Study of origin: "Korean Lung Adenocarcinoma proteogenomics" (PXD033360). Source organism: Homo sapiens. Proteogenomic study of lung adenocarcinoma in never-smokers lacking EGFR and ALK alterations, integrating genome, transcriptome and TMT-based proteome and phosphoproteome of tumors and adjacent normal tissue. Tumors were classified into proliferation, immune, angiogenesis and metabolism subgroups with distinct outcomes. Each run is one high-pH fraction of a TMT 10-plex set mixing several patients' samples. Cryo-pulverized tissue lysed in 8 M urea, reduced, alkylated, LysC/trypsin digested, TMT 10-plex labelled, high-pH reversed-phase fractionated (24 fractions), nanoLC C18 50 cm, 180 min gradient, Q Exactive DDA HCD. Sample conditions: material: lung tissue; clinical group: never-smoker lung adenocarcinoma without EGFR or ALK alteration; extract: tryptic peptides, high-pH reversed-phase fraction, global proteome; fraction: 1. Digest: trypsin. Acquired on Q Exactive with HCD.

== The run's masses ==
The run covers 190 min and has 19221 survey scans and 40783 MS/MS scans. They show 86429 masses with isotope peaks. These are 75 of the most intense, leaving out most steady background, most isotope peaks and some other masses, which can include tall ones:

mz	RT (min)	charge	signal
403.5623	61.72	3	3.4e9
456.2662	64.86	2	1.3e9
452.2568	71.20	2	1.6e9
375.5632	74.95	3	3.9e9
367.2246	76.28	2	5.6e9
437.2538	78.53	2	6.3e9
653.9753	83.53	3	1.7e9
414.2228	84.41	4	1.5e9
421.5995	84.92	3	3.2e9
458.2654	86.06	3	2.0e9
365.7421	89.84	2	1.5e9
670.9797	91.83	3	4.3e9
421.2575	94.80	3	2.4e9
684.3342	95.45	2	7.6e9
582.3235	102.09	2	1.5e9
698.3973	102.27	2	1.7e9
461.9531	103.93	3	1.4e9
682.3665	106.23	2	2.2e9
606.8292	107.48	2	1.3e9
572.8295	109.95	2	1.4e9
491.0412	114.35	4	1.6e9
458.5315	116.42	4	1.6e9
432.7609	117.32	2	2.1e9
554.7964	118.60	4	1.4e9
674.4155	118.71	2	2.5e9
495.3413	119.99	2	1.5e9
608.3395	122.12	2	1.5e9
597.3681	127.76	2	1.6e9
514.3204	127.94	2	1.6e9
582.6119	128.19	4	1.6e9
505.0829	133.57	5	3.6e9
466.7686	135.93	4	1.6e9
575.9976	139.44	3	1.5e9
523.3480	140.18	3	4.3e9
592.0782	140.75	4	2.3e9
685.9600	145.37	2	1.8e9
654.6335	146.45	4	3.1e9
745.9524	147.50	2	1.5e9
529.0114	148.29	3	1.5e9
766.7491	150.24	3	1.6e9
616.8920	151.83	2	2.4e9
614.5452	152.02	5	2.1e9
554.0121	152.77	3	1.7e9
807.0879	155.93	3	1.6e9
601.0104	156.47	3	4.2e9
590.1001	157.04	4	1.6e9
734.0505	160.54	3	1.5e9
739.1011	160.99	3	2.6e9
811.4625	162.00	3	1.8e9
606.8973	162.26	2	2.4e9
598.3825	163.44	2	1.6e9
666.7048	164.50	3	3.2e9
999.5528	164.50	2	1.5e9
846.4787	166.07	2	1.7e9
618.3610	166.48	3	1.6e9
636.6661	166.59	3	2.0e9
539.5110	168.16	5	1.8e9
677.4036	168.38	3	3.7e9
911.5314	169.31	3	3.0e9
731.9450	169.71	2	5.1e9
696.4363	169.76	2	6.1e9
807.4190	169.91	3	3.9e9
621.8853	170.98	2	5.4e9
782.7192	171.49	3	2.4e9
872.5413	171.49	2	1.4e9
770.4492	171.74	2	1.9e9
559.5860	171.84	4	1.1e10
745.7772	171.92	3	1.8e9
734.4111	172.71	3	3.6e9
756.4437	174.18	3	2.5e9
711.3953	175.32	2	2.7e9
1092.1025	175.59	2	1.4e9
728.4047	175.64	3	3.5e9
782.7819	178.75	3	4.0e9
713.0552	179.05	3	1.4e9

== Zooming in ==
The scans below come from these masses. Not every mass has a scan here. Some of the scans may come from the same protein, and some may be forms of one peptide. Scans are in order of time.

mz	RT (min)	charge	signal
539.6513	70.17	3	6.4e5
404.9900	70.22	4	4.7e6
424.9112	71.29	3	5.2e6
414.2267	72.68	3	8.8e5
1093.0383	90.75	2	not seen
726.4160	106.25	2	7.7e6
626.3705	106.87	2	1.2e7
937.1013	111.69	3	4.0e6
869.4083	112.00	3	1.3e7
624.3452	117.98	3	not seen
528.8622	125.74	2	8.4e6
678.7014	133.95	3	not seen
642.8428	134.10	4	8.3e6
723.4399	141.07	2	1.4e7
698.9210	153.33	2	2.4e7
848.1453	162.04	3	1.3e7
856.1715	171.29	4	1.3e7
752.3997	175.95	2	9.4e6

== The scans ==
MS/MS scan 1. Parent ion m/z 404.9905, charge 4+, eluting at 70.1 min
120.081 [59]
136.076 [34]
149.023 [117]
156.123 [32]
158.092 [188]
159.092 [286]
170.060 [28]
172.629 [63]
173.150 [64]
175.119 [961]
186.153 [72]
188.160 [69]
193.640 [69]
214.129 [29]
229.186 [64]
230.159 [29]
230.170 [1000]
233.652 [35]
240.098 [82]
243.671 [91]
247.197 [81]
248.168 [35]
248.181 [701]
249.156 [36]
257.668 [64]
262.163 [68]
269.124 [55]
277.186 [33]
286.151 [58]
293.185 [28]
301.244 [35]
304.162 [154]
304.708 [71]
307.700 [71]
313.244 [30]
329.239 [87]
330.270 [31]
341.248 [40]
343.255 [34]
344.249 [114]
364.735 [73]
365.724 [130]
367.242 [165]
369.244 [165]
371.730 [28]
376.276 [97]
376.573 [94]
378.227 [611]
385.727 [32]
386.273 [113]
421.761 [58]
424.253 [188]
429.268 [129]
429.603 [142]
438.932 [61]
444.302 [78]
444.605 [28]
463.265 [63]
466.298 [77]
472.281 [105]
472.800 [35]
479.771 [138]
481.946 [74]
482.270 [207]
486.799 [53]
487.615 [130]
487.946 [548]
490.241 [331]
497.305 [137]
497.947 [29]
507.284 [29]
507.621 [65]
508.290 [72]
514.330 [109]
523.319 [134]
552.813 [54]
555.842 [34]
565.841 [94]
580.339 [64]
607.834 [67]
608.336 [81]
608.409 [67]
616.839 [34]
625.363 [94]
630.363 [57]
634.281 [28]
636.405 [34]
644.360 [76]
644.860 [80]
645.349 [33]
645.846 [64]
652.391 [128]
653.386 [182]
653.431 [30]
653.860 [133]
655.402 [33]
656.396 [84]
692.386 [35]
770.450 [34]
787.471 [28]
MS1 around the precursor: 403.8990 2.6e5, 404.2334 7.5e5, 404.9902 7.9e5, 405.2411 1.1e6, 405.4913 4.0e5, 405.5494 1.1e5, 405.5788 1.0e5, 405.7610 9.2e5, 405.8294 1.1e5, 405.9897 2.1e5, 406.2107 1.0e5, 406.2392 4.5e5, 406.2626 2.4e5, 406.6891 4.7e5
First choice: [+229.1629]-RQQQK[+229.1629]WER, 0.85
Protein: Serine protease 23 (PRSS23, O95084)
Ion assignments:
230.170: cleaved tag
175.119: y(1)
490.241: y(3)
159.092: immonium W
158.092: y(1)-NH3
424.253: y(4)²⁺
304.162: y(2)
479.771: y(5)-NH3²⁺
497.305: b(2)-NH3
386.273: b(1)
514.330: b(2)
625.363: b(3)-NH3
376.573: b(5)³⁺
193.640: b(1)²⁺
257.668: b(2)²⁺
286.151: y(2)-H2O
249.156: b(2)-NH3²⁺
555.842: b(5)-NH3²⁺
770.450: b(4)
385.727: b(4)²⁺

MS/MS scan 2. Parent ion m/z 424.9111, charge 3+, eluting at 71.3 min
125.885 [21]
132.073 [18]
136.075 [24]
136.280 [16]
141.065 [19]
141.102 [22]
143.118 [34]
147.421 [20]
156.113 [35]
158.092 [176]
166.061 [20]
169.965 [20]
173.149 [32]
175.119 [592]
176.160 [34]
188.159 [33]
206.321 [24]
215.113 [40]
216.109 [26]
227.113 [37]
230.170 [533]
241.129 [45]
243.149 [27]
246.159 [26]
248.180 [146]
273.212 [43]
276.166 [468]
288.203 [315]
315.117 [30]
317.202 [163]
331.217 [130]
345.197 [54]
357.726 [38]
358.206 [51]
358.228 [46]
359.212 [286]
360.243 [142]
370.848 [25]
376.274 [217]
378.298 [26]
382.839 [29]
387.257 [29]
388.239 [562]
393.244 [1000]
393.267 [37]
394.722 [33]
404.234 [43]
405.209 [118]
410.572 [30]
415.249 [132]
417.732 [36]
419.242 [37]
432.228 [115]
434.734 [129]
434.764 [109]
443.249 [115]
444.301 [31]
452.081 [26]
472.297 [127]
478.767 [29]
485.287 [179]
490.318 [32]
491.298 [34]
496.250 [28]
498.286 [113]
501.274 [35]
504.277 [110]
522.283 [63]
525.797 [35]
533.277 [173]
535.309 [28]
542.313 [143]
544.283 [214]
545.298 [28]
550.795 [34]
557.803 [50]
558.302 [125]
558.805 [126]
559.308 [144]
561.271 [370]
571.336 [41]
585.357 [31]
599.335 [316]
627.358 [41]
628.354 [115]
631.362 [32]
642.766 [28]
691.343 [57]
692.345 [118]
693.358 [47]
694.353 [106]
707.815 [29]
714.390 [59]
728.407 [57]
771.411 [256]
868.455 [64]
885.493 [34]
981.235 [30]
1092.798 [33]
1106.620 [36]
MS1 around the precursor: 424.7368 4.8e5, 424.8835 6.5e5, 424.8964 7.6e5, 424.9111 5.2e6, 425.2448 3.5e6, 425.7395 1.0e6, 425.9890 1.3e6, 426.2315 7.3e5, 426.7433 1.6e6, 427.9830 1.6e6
First choice: [+229.1629]-SAPGGIRETR, 0.99
Protein: Myeloid leukemia factor 2 (MLF2, Q15773)
Ion assignments:
175.119: y(1)
388.239: b(2)
230.170: cleaved tag
276.166: y(2)
599.335: b(5)
771.411: y(7)-NH3
544.283: y(4)-NH3
485.287: b(3)
158.092: y(1)-NH3
317.202: b(1)
542.313: b(4)
360.243: a(2)
434.734: y(8)-NH3²⁺
405.209: y(3)
443.249: y(8)²⁺
434.764: b(7)²⁺
868.455: y(8)-NH3
714.390: y(6)-NH3
571.336: a(5)
885.493: y(8)
394.722: y(7)²⁺
478.767: y(9)²⁺

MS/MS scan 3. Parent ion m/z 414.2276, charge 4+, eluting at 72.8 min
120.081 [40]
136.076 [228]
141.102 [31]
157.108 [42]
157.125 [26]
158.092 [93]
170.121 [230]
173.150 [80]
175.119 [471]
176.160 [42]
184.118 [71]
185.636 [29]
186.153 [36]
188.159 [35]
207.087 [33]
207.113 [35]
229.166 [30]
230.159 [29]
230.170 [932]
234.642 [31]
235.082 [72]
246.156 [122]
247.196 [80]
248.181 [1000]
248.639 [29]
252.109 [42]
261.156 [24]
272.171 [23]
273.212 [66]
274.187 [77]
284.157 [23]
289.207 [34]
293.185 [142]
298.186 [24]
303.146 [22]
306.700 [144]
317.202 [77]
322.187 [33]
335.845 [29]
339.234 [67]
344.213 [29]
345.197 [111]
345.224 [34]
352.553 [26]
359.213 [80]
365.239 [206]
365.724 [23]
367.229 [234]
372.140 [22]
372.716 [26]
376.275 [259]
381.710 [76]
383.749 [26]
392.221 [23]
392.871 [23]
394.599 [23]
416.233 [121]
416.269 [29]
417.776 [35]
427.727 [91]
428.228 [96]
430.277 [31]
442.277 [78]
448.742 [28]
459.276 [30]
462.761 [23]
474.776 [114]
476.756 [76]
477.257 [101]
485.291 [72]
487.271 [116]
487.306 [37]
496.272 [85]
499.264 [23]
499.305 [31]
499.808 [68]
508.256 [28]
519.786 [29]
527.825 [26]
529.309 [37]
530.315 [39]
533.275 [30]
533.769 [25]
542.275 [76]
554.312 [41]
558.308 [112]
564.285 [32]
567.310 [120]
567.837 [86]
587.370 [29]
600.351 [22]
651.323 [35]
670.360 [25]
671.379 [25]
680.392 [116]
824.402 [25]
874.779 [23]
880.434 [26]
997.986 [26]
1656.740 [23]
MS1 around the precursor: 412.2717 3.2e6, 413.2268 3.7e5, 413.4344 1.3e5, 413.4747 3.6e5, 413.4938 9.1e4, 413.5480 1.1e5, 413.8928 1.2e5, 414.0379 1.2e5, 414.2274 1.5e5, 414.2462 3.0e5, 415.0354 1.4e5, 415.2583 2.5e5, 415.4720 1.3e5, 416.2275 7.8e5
First choice: unidentified

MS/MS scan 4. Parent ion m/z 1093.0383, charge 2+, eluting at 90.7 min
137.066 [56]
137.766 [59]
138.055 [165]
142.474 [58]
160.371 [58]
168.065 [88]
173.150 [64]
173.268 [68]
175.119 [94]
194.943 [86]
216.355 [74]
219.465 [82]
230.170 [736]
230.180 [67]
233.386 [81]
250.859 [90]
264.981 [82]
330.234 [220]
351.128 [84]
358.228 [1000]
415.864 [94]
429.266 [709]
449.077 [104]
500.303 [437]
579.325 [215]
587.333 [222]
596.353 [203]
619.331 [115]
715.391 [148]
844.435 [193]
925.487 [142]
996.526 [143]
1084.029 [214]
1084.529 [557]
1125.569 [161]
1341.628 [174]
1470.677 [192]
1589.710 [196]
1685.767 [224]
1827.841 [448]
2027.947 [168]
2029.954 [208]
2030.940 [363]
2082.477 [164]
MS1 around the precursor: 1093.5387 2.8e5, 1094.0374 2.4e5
First choice: [+229.1629]-QAASQESEEAGGTGGPPAGVR, 0.99
Protein: KN motif and ankyrin repeat domain-containing protein 2 (KANK2, Q63ZY3)
Ion assignments:
358.228: b(1)
230.170: cleaved tag
429.266: b(2)
1084.529: prec-NH3²⁺
1827.841: y(20)
500.303: b(3)
1685.767: y(18)
587.333: b(4)
330.234: a(1)
579.325: y(6)-NH3
1084.029: prec-H2O²⁺
596.353: y(6)
1589.710: b(15)
844.435: b(6)
1470.677: y(16)
1341.628: y(15)
1125.569: y(13)
715.391: b(5)
996.526: y(12)
925.487: y(11)
175.119: y(1)

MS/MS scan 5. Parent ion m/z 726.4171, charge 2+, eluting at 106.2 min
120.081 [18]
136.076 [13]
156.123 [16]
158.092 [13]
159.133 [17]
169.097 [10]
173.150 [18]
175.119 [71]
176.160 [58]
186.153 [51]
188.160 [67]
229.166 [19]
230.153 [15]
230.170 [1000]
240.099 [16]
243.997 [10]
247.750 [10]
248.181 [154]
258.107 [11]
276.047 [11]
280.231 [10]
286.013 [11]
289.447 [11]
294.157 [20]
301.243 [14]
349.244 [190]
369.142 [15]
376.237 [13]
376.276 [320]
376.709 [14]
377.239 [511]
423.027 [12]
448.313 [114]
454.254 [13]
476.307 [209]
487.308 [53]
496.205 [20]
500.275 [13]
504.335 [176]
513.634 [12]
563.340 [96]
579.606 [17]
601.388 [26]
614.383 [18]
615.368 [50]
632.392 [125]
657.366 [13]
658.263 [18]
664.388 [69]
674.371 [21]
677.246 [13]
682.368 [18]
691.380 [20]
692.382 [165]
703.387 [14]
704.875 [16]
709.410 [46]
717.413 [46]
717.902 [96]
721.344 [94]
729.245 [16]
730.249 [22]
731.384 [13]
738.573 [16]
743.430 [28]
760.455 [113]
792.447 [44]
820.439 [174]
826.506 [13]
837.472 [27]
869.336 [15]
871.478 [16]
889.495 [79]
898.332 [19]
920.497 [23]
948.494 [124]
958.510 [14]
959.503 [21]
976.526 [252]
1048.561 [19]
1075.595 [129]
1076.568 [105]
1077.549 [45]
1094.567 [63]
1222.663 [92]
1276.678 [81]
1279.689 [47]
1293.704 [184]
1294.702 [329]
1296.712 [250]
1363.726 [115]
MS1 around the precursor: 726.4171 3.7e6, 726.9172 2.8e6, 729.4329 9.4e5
First choice: [+229.1629]-FVSEQQQK[+229.1629], 0.99
Protein: Integrin alpha-3 (ITGA3, P26006)
Ion assignments:
230.170: cleaved tag
377.239: b(1)
376.276: y(1)
976.526: y(6)
476.307: b(2)
349.244: a(1)
504.335: y(2)
820.439: b(5)
692.382: b(4)
1075.595: y(7)
632.392: y(3)
948.494: b(6)
448.313: a(2)
760.455: y(4)
563.340: b(3)
717.902: prec-NH3²⁺
889.495: y(5)
664.388: a(4)
487.308: y(2)-NH3
615.368: y(3)-NH3
717.413: prec-H2O²⁺
792.447: a(5)
743.430: y(4)-NH3
959.503: y(6)-NH3
674.371: b(4)-H2O
614.383: y(3)-H2O
120.081: immonium F
240.099: int. EQ-H2O
871.478: y(5)-H2O
958.510: y(6)-H2O
258.107: int. EQ

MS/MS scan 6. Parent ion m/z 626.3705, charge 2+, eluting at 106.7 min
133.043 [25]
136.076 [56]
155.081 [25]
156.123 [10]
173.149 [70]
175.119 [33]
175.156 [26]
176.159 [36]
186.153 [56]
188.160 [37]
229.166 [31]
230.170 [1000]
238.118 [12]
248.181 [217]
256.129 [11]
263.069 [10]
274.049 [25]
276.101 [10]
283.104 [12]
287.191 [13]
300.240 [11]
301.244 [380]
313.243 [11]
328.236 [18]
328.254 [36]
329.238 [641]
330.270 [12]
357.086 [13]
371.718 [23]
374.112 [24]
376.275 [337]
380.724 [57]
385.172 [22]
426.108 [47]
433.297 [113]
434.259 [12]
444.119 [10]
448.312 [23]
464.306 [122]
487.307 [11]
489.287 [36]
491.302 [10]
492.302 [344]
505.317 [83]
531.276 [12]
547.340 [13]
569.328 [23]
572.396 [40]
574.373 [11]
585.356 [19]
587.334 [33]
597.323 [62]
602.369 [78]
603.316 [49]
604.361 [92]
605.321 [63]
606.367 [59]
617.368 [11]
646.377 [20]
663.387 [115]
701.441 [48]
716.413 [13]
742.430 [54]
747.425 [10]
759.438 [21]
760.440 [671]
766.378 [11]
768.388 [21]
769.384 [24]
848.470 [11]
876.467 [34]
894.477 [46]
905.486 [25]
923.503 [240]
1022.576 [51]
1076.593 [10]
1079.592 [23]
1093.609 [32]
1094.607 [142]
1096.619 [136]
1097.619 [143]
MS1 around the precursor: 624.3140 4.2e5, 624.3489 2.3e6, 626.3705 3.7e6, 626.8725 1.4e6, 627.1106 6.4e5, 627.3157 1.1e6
First choice: [+229.1629]-VYPGTEK[+229.1629], 0.99
Protein: Sciellin (SCEL, O95171)
Ion assignments:
230.170: cleaved tag
760.440: y(5)
329.238: b(1)
301.244: a(1)
492.302: b(2)
376.275: y(1)
923.503: y(6)
464.306: a(2)
663.387: y(4)
505.317: y(2)
606.367: y(3)
380.724: y(5)²⁺
136.076: immonium Y
742.430: y(5)-H2O
876.467: b(6)
905.486: y(6)-H2O
155.081: int. PG
371.718: y(5)-H2O²⁺
385.172: int. PGTE
646.377: b(4)
238.118: int. PGT-H2O
848.470: a(6)
256.129: int. PGT
487.307: y(2)-H2O
617.368: prec-H2O²⁺
747.425: b(5)

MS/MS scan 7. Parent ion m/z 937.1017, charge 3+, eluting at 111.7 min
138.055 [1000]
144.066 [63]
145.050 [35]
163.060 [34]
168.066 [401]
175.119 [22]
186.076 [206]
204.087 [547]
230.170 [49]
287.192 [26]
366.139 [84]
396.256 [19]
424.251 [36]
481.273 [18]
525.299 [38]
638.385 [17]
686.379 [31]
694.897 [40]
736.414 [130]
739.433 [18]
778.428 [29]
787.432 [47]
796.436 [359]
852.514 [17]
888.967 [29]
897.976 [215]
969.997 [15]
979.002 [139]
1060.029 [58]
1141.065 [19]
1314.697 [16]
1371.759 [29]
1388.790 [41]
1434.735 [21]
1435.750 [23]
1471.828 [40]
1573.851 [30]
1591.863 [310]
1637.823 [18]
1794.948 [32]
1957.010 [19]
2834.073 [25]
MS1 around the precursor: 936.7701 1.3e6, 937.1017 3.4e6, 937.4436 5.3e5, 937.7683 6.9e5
First choice: [+229.1629]-GHTLTLN[+1419.5022]FTR as its M+1 isotope, 0.90
Protein: Lysosome-associated membrane glycoprotein 1 (LAMP1, P11279)
Ion assignments:
138.055: HexNAc fragment oxonium
204.087: HexNAc oxonium
168.066: HexNAc-2H2O oxonium
796.436: Y1²⁺
1591.863: Y1
897.976: Y2²⁺
186.076: HexNAc-H2O oxonium
979.002: Y3²⁺
366.139: HexHexNAc oxonium
144.066: HexNAc fragment oxonium
1060.029: Y4²⁺
230.170: cleaved tag
1388.790: Y0
694.897: Y0²⁺
525.299: b(3)
424.251: b(2)
1794.948: Y2
287.192: b(1)
175.119: y(1)
1957.010: Y3
396.256: a(2)
1141.065: Y5²⁺
739.433: b(5)
638.385: b(4)
852.514: b(6)

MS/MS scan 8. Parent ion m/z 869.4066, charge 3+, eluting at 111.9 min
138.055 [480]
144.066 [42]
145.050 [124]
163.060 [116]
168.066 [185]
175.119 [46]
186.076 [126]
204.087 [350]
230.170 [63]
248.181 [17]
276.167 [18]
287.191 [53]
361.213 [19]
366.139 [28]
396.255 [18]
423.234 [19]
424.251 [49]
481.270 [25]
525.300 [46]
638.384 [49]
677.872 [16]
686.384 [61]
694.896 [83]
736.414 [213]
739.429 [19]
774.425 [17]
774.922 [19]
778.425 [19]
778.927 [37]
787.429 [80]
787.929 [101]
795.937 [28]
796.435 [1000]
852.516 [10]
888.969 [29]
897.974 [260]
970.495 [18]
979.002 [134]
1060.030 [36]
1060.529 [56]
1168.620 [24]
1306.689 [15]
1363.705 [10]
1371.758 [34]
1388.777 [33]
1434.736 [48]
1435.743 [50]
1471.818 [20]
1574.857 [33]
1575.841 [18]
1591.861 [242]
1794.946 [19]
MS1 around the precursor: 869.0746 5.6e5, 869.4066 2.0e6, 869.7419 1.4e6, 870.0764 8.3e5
First choice: [+229.1629]-GHTLTLN[+1216.4229]FTR as its M+1 isotope, 0.90
Protein: Lysosome-associated membrane glycoprotein 1 (LAMP1, P11279)
Ion assignments:
796.435: Y1²⁺
138.055: HexNAc fragment oxonium
204.087: HexNAc oxonium
897.974: Y2²⁺
1591.861: Y1
168.066: HexNAc-2H2O oxonium
979.002: Y3²⁺
186.076: HexNAc-H2O oxonium
694.896: Y0²⁺
230.170: cleaved tag
1060.529: Y4²⁺+i
287.191: b(1)
424.251: b(2)
638.384: b(4)
175.119: y(1)
525.300: b(3)
144.066: HexNAc fragment oxonium
1060.030: Y4²⁺
1388.777: Y0
366.139: HexHexNAc oxonium
1794.946: Y2
361.213: b(5)-H2O²⁺
423.234: y(3)
739.429: b(5)
276.167: y(2)
396.255: a(2)
852.516: b(6)

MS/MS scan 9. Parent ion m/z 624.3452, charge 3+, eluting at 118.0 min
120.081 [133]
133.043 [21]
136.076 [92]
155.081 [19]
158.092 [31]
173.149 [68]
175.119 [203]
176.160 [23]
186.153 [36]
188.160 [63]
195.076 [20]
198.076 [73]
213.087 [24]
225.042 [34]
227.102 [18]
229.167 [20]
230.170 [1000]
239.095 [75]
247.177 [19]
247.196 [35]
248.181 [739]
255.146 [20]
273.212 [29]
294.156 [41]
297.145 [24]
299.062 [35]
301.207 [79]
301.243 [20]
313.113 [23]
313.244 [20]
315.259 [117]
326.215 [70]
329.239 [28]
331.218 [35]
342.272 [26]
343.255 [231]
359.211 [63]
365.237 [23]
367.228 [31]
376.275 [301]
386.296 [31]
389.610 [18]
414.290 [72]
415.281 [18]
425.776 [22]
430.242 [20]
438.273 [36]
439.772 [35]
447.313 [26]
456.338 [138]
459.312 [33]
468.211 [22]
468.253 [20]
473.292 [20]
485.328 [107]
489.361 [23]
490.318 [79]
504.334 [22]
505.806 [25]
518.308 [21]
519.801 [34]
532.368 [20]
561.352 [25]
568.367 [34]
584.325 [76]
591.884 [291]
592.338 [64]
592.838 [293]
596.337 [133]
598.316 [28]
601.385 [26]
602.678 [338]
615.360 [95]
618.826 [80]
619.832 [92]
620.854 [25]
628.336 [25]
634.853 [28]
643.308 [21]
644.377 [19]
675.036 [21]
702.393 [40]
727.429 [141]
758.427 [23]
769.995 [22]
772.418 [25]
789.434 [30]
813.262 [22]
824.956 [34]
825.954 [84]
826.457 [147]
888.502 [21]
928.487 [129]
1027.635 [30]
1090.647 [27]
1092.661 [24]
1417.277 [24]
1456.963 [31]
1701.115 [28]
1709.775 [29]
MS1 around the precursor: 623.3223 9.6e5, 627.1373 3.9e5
First choice: [+229.1629]-ALAM[+15.9949]PGRPESPPVFR as its M+1 isotope, 0.80; [+229.1629]-ALAMP[+15.9949]GRPESPPVFR as its M+1 isotope, 0.10
These differ only in where the modification sits.
Protein: KN motif and ankyrin repeat domain-containing protein 2 (KANK2, Q63ZY3)
Ion assignments, assuming the first:
230.170: cleaved tag
602.678: prec-CH4SO³⁺
175.119: y(1)
120.081: immonium F
928.487: y(8)
485.328: b(3)
615.360: y(5)
619.832: y(11)²⁺
301.207: b(1)
414.290: b(2)
702.393: y(6)
568.367: b(4)-CH4SO
386.296: a(2)
158.092: y(1)-NH3
273.212: a(1)
628.336: b(10)²⁺
518.308: y(4)

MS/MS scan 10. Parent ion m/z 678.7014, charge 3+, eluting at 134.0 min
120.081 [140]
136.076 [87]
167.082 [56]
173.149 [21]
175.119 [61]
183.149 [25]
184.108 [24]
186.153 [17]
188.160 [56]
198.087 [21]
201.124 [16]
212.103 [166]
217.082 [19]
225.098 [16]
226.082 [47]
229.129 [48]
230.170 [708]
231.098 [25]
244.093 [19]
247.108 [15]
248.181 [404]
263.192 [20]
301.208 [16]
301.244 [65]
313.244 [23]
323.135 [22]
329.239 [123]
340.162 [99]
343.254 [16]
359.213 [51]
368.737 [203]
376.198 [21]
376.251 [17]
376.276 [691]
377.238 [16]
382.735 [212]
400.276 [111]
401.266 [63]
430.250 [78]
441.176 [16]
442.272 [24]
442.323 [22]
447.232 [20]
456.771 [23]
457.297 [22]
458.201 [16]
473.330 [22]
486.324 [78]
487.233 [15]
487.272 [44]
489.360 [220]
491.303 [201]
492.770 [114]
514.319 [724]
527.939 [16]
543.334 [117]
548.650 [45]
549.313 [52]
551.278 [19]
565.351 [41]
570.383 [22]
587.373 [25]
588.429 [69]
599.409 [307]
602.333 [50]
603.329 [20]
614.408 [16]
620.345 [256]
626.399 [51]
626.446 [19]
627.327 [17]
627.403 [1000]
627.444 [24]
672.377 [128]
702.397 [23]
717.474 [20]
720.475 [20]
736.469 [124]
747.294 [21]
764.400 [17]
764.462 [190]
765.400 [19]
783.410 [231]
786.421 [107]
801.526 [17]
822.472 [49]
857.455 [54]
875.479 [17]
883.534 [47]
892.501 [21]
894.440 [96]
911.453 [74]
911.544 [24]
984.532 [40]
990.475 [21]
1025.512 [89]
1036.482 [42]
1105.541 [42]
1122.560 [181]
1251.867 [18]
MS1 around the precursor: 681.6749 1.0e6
First choice: [+229.1629]-VANLHFPNQYEDK[+229.1629] as its M+1 isotope, 0.99
Protein: Sterile alpha motif domain-containing protein 9-like (SAMD9L, Q8IVG5)
Ion assignments:
627.403: b(4)
514.319: b(3)
230.170: cleaved tag
376.276: y(1)
599.409: a(4)
620.345: y(3)
783.410: y(4)
382.735: b(5)²⁺
491.303: y(2)
764.462: b(5)
1122.560: y(7)
212.103: int. PN
120.081: immonium F
736.469: a(5)
329.239: b(1)
400.276: b(2)
340.162: int. PNQ
894.440: y(5)-NH3
1025.512: y(6)
136.076: immonium Y
486.324: a(3)
301.244: a(1)
602.333: y(3)-H2O
1105.541: y(7)-NH3
184.108: int. PN-CO
747.294: int. PNQYED
447.232: y(5)-H2O²⁺
765.400: y(4)-H2O
487.233: int. FPNQ

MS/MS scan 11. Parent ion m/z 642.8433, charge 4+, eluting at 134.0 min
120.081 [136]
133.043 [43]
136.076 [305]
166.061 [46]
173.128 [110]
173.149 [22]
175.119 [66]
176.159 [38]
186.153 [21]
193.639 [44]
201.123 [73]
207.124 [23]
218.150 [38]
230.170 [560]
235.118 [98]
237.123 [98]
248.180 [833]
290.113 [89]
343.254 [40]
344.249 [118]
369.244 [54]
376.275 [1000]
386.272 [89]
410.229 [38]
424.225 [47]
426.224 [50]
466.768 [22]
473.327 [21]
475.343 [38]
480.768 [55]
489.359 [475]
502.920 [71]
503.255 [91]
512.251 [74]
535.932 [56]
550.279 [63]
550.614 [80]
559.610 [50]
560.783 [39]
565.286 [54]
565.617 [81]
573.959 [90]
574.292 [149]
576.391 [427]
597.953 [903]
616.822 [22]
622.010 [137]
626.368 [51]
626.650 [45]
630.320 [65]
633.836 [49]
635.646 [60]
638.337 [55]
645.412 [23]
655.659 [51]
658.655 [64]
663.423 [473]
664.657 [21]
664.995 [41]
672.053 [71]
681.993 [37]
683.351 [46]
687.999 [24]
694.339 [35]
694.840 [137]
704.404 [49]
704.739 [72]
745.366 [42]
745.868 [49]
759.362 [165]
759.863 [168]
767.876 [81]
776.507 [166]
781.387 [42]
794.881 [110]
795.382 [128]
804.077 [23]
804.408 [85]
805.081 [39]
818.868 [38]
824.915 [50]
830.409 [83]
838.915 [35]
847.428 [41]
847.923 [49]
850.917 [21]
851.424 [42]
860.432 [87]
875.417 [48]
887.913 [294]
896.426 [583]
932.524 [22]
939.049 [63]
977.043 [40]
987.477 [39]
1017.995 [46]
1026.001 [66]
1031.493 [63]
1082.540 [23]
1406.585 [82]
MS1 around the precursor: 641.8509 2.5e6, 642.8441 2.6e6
First choice: [+229.1629]-RPGC[+57.0215]FLC[+57.0215]REEAADLSSLK[+229.1629] as its M+1 isotope, 0.99
Protein: Peroxiredoxin-like 2A (PRXL2A, Q9BRX8)
Ion assignments:
376.275: y(1)
597.953: b(13)³⁺
896.426: b(13)²⁺
230.170: cleaved tag
489.359: y(2)
663.423: y(4)
576.391: y(3)
887.913: b(13)-NH3²⁺
759.863: b(10)-NH3²⁺+i
776.507: y(5)
759.362: b(10)-NH3²⁺
694.840: b(9)-NH3²⁺
120.081: immonium F
795.382: b(11)-NH3²⁺+i
794.881: b(11)-NH3²⁺
173.128: int. LS-CO
386.272: b(1)
804.408: y(12)²⁺
767.876: b(10)²⁺
512.251: b(10)³⁺
201.123: int. LS
630.320: b(8)-NH3²⁺
1031.493: b(16)-NH3²⁺
635.646: b(14)³⁺
535.932: b(11)³⁺
480.768: b(6)²⁺
638.337: prec-NH3⁴⁺
559.610: b(12)³⁺
426.224: b(8)³⁺
424.225: b(5)²⁺
683.351: b(4)-NH3
193.639: b(1)²⁺
133.043: immonium C(cam)
664.995: b(15)³⁺+i
987.477: b(15)-H2O²⁺
560.783: b(7)²⁺
838.915: b(12)²⁺
645.412: y(4)-H2O
1082.540: y(17)-H2O²⁺
664.657: b(15)³⁺

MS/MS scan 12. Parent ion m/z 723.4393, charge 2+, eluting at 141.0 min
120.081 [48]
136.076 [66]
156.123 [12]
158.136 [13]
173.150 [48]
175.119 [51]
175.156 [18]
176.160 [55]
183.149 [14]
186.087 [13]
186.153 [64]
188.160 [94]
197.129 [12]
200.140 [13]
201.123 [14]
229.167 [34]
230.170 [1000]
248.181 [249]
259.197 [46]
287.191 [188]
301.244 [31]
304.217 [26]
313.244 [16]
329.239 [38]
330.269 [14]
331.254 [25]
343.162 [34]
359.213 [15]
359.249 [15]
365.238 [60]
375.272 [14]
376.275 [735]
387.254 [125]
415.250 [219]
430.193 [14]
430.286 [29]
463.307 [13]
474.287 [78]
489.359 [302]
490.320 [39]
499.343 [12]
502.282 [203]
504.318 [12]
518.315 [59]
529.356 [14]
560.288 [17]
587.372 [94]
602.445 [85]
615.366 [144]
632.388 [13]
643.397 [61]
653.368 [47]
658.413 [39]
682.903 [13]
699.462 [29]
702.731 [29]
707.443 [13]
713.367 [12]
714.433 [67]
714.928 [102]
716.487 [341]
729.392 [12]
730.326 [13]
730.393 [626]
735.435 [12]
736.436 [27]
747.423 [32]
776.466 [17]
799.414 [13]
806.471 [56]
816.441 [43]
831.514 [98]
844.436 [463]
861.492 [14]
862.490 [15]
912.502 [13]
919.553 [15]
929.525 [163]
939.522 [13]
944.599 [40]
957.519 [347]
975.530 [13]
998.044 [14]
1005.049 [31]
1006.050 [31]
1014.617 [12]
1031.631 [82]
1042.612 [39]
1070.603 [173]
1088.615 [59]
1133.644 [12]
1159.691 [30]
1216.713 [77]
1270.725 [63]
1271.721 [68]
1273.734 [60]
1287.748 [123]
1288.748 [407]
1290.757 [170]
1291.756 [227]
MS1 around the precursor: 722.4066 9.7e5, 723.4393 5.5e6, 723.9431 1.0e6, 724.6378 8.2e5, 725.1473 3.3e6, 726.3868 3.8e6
First choice: [+229.1629]-GQSLDNLIK[+229.1629], 0.99
Protein: Sciellin (SCEL, O95171)
Ion assignments:
230.170: cleaved tag
376.275: y(1)
730.393: b(5)
844.436: b(6)
957.519: b(7)
716.487: y(4)
489.359: y(2)
415.250: b(2)
502.282: b(3)
287.191: b(1)
1070.603: b(8)
929.525: a(7)
615.366: b(4)
387.254: a(2)
714.928: prec-NH3²⁺
831.514: y(5)
587.372: a(4)
602.445: y(3)
1031.631: y(7)
474.287: a(3)
714.433: prec-H2O²⁺
259.197: a(1)
816.441: a(6)
944.599: y(6)
1042.612: a(8)
343.162: int. LDN
1159.691: y(8)
699.462: y(4)-NH3
359.249: y(1)-NH3
430.193: int. SLDN
201.123: int. SL
713.367: b(5)-NH3

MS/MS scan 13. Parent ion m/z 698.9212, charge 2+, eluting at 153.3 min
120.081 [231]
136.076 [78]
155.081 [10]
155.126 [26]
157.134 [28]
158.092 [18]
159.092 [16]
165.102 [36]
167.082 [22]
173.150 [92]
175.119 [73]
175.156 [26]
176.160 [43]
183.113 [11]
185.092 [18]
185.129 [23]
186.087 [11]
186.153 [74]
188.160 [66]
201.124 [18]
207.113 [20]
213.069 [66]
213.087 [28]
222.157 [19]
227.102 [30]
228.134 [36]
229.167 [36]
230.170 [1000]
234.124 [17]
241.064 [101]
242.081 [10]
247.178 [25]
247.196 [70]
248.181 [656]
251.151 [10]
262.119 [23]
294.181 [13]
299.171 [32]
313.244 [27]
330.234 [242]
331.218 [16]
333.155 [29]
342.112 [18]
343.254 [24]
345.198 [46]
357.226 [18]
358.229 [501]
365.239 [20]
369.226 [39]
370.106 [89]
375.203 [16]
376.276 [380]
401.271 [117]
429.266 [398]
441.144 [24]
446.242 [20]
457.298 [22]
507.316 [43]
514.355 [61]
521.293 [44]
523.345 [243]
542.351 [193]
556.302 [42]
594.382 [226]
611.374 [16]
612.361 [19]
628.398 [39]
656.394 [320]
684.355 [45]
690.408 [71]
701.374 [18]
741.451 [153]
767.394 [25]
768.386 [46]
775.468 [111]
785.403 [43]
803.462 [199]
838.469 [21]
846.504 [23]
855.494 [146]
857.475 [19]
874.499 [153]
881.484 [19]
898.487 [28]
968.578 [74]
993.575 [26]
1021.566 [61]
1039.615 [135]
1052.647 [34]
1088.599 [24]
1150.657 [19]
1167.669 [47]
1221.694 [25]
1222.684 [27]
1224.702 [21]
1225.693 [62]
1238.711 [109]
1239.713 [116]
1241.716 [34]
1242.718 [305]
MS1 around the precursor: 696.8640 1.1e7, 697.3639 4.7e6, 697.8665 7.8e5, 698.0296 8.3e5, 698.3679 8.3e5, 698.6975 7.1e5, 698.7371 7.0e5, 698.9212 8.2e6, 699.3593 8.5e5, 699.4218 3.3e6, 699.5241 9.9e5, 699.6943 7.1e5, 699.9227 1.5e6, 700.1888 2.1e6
First choice: [+229.1629]-QALNFAFK[+229.1629], 0.99
Protein: ADP/ATP translocase 3 (SLC25A6, P12236) (or a close relative)
Ion assignments:
230.170: cleaved tag
358.229: b(1)
429.266: b(2)
376.276: y(1)
656.394: b(4)
523.345: y(2)
330.234: a(1)
120.081: immonium F
594.382: y(3)
803.462: b(5)
542.351: b(3)
741.451: y(4)
874.499: b(6)
855.494: y(5)
1039.615: y(7)
401.271: a(2)
775.468: a(5)
968.578: y(6)
690.408: prec-NH3²⁺
1021.566: b(7)
514.355: a(3)
628.398: a(4)
228.134: int. LN
299.171: int. ALN
333.155: int. NFA
157.134: int. AL-CO
993.575: a(7)
185.129: int. AL
262.119: int. NF
846.504: a(6)
838.469: y(5)-NH3
446.242: int. ALNF
857.475: b(6)-NH3
234.124: int. NF-CO
375.203: int. LNF

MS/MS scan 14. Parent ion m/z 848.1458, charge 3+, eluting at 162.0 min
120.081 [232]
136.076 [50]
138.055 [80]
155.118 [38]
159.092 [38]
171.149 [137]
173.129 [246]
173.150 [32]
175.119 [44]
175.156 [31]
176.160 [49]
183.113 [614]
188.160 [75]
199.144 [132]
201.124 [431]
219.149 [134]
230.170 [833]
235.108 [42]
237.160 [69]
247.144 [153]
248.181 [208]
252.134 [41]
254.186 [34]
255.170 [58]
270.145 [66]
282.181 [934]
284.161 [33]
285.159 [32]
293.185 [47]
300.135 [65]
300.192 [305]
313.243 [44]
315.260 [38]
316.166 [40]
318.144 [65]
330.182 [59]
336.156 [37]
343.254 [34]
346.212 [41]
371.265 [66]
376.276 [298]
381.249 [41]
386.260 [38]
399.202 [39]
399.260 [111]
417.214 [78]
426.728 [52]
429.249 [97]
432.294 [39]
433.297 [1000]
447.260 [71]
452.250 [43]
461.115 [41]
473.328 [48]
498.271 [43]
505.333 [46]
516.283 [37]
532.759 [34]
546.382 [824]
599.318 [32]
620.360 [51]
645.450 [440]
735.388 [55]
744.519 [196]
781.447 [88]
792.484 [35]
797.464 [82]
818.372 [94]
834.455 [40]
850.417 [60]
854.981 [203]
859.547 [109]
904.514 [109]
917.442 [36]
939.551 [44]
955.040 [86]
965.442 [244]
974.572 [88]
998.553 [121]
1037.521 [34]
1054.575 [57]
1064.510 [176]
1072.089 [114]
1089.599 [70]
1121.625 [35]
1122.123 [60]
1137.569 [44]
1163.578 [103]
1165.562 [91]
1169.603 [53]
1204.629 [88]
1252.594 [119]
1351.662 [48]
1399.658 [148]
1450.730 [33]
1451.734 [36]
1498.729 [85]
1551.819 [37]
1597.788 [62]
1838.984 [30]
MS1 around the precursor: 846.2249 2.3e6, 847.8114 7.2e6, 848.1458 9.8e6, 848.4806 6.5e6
First choice: no confident match

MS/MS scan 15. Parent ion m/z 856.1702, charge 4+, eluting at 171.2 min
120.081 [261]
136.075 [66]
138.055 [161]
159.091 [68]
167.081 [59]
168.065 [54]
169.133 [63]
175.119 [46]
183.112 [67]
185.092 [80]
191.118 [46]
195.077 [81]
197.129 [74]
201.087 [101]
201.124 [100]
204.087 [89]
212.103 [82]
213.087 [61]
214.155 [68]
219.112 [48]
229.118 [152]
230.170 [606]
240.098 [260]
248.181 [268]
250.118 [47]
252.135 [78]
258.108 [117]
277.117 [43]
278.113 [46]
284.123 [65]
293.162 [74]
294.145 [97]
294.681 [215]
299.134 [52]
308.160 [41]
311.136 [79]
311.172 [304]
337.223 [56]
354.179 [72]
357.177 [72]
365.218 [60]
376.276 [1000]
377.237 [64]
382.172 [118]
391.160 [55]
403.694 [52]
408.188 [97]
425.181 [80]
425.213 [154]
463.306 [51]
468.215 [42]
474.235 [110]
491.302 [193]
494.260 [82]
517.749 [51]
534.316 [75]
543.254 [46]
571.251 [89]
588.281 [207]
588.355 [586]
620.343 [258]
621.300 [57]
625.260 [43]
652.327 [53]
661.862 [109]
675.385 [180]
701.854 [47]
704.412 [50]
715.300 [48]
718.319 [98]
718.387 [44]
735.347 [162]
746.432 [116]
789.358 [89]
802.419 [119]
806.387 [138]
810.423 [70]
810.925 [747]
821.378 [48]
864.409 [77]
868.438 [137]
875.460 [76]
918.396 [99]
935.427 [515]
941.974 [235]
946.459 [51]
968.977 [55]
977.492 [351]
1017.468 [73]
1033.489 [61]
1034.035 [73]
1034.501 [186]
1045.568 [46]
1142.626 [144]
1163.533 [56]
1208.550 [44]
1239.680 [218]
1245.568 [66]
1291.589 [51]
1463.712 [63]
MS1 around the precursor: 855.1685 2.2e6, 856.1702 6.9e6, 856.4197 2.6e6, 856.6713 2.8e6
First choice: NPVNYFAEVEQIAFDPSNM[+15.9949]PPGIEASPDK[+229.1629], 0.75; NPVNYFAEVEQIAFDP[+15.9949]SNMPPGIEASPDK[+229.1629], 0.20
These differ only in where the modification sits.
Protein: Catalase (CAT, P04040)
Ion assignments, assuming the first:
376.276: y(1)
230.170: cleaved tag
588.355: y(3)
935.427: b(8)
311.172: b(3)
120.081: immonium F
240.098: int. EQ-H2O
620.343: y(10)²⁺
1239.680: y(10)
294.681: y(3)²⁺
588.281: b(5)
491.302: y(2)
1034.501: b(9)
675.385: y(4)
735.347: b(6)
425.213: b(4)
229.118: int. EV
1142.626: y(9)
806.387: b(7)
258.108: int. EQ
746.432: y(5)
474.235: int. PVNY
201.087: int. AE
201.124: int. EV-CO
918.396: b(8)-NH3
718.319: b(6)-NH3
294.145: b(3)-NH3
408.188: b(4)-NH3
571.251: b(5)-NH3
789.358: b(7)-NH3
494.260: int. PPGIE
212.103: b(2)
195.077: b(2)-NH3
185.092: int. PS
425.181: int. NYF
252.135: int. PPG
875.460: y(6)
197.129: int. PV
293.162: b(3)-H2O
1017.468: b(9)-NH3
357.177: int. VEQ
136.075: immonium Y
169.133: int. PV-CO
213.087: int. DP
365.218: int. PPGI
167.081: int. PS-H2O
621.300: int. PVNYF
1163.533: b(10)
299.134: int. PSN
1291.589: b(11)
219.112: int. FA
250.118: int. NY-CO
278.113: int. NY
191.118: int. FA-CO
1045.568: y(8)

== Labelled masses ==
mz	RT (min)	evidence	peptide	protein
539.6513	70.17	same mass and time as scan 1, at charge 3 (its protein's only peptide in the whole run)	[+229.1629]-RQQQK[+229.1629]WER	PRSS23 (rests on one peptide)
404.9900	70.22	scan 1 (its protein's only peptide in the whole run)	[+229.1629]-RQQQK[+229.1629]WER	PRSS23 (rests on one peptide)
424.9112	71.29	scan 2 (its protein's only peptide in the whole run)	[+229.1629]-SAPGGIRETR	MLF2 (rests on one peptide)
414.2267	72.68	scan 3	unlabelled	-
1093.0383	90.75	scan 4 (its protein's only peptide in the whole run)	[+229.1629]-QAASQESEEAGGTGGPPAGVR	KANK2 (rests on one peptide)
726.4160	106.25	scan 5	[+229.1629]-FVSEQQQK[+229.1629]	ITGA3
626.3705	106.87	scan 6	[+229.1629]-VYPGTEK[+229.1629]	SCEL
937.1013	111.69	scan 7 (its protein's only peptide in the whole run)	[+229.1629]-GHTLTLN[+1419.5022]FTR as its M+1 isotope	LAMP1 (rests on one peptide)
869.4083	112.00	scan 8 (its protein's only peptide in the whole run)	[+229.1629]-GHTLTLN[+1216.4229]FTR as its M+1 isotope	LAMP1 (rests on one peptide)
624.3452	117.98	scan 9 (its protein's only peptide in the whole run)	[+229.1629]-ALAM[+15.9949]PGRPESPPVFR as its M+1 isotope (site uncertain)	KANK2 (rests on one peptide)
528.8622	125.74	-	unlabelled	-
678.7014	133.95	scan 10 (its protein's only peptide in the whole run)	[+229.1629]-VANLHFPNQYEDK[+229.1629] as its M+1 isotope	SAMD9L (rests on one peptide)
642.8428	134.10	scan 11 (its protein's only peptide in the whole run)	[+229.1629]-RPGC[+57.0215]FLC[+57.0215]REEAADLSSLK[+229.1629] as its M+1 isotope	PRXL2A (rests on one peptide)
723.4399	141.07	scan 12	[+229.1629]-GQSLDNLIK[+229.1629]	SCEL
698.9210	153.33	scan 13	[+229.1629]-QALNFAFK[+229.1629]	SLC25A6 (or a close relative)
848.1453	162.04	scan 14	unlabelled	-
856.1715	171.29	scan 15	NPVNYFAEVEQIAFDPSNM[+15.9949]PPGIEASPDK[+229.1629] (site uncertain)	CAT
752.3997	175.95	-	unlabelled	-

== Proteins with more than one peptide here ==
- Scans 4 and 9: 2 peptides of KN motif and ankyrin repeat domain-containing protein 2 (KANK2, Q63ZY3). These scans cover residues 366-380 and 460-480 of its 851 residues.
- Scans 6 and 12: 2 peptides of Sciellin (SCEL, O95171). These scans cover residues 387-395 and 416-422 of its 688 residues.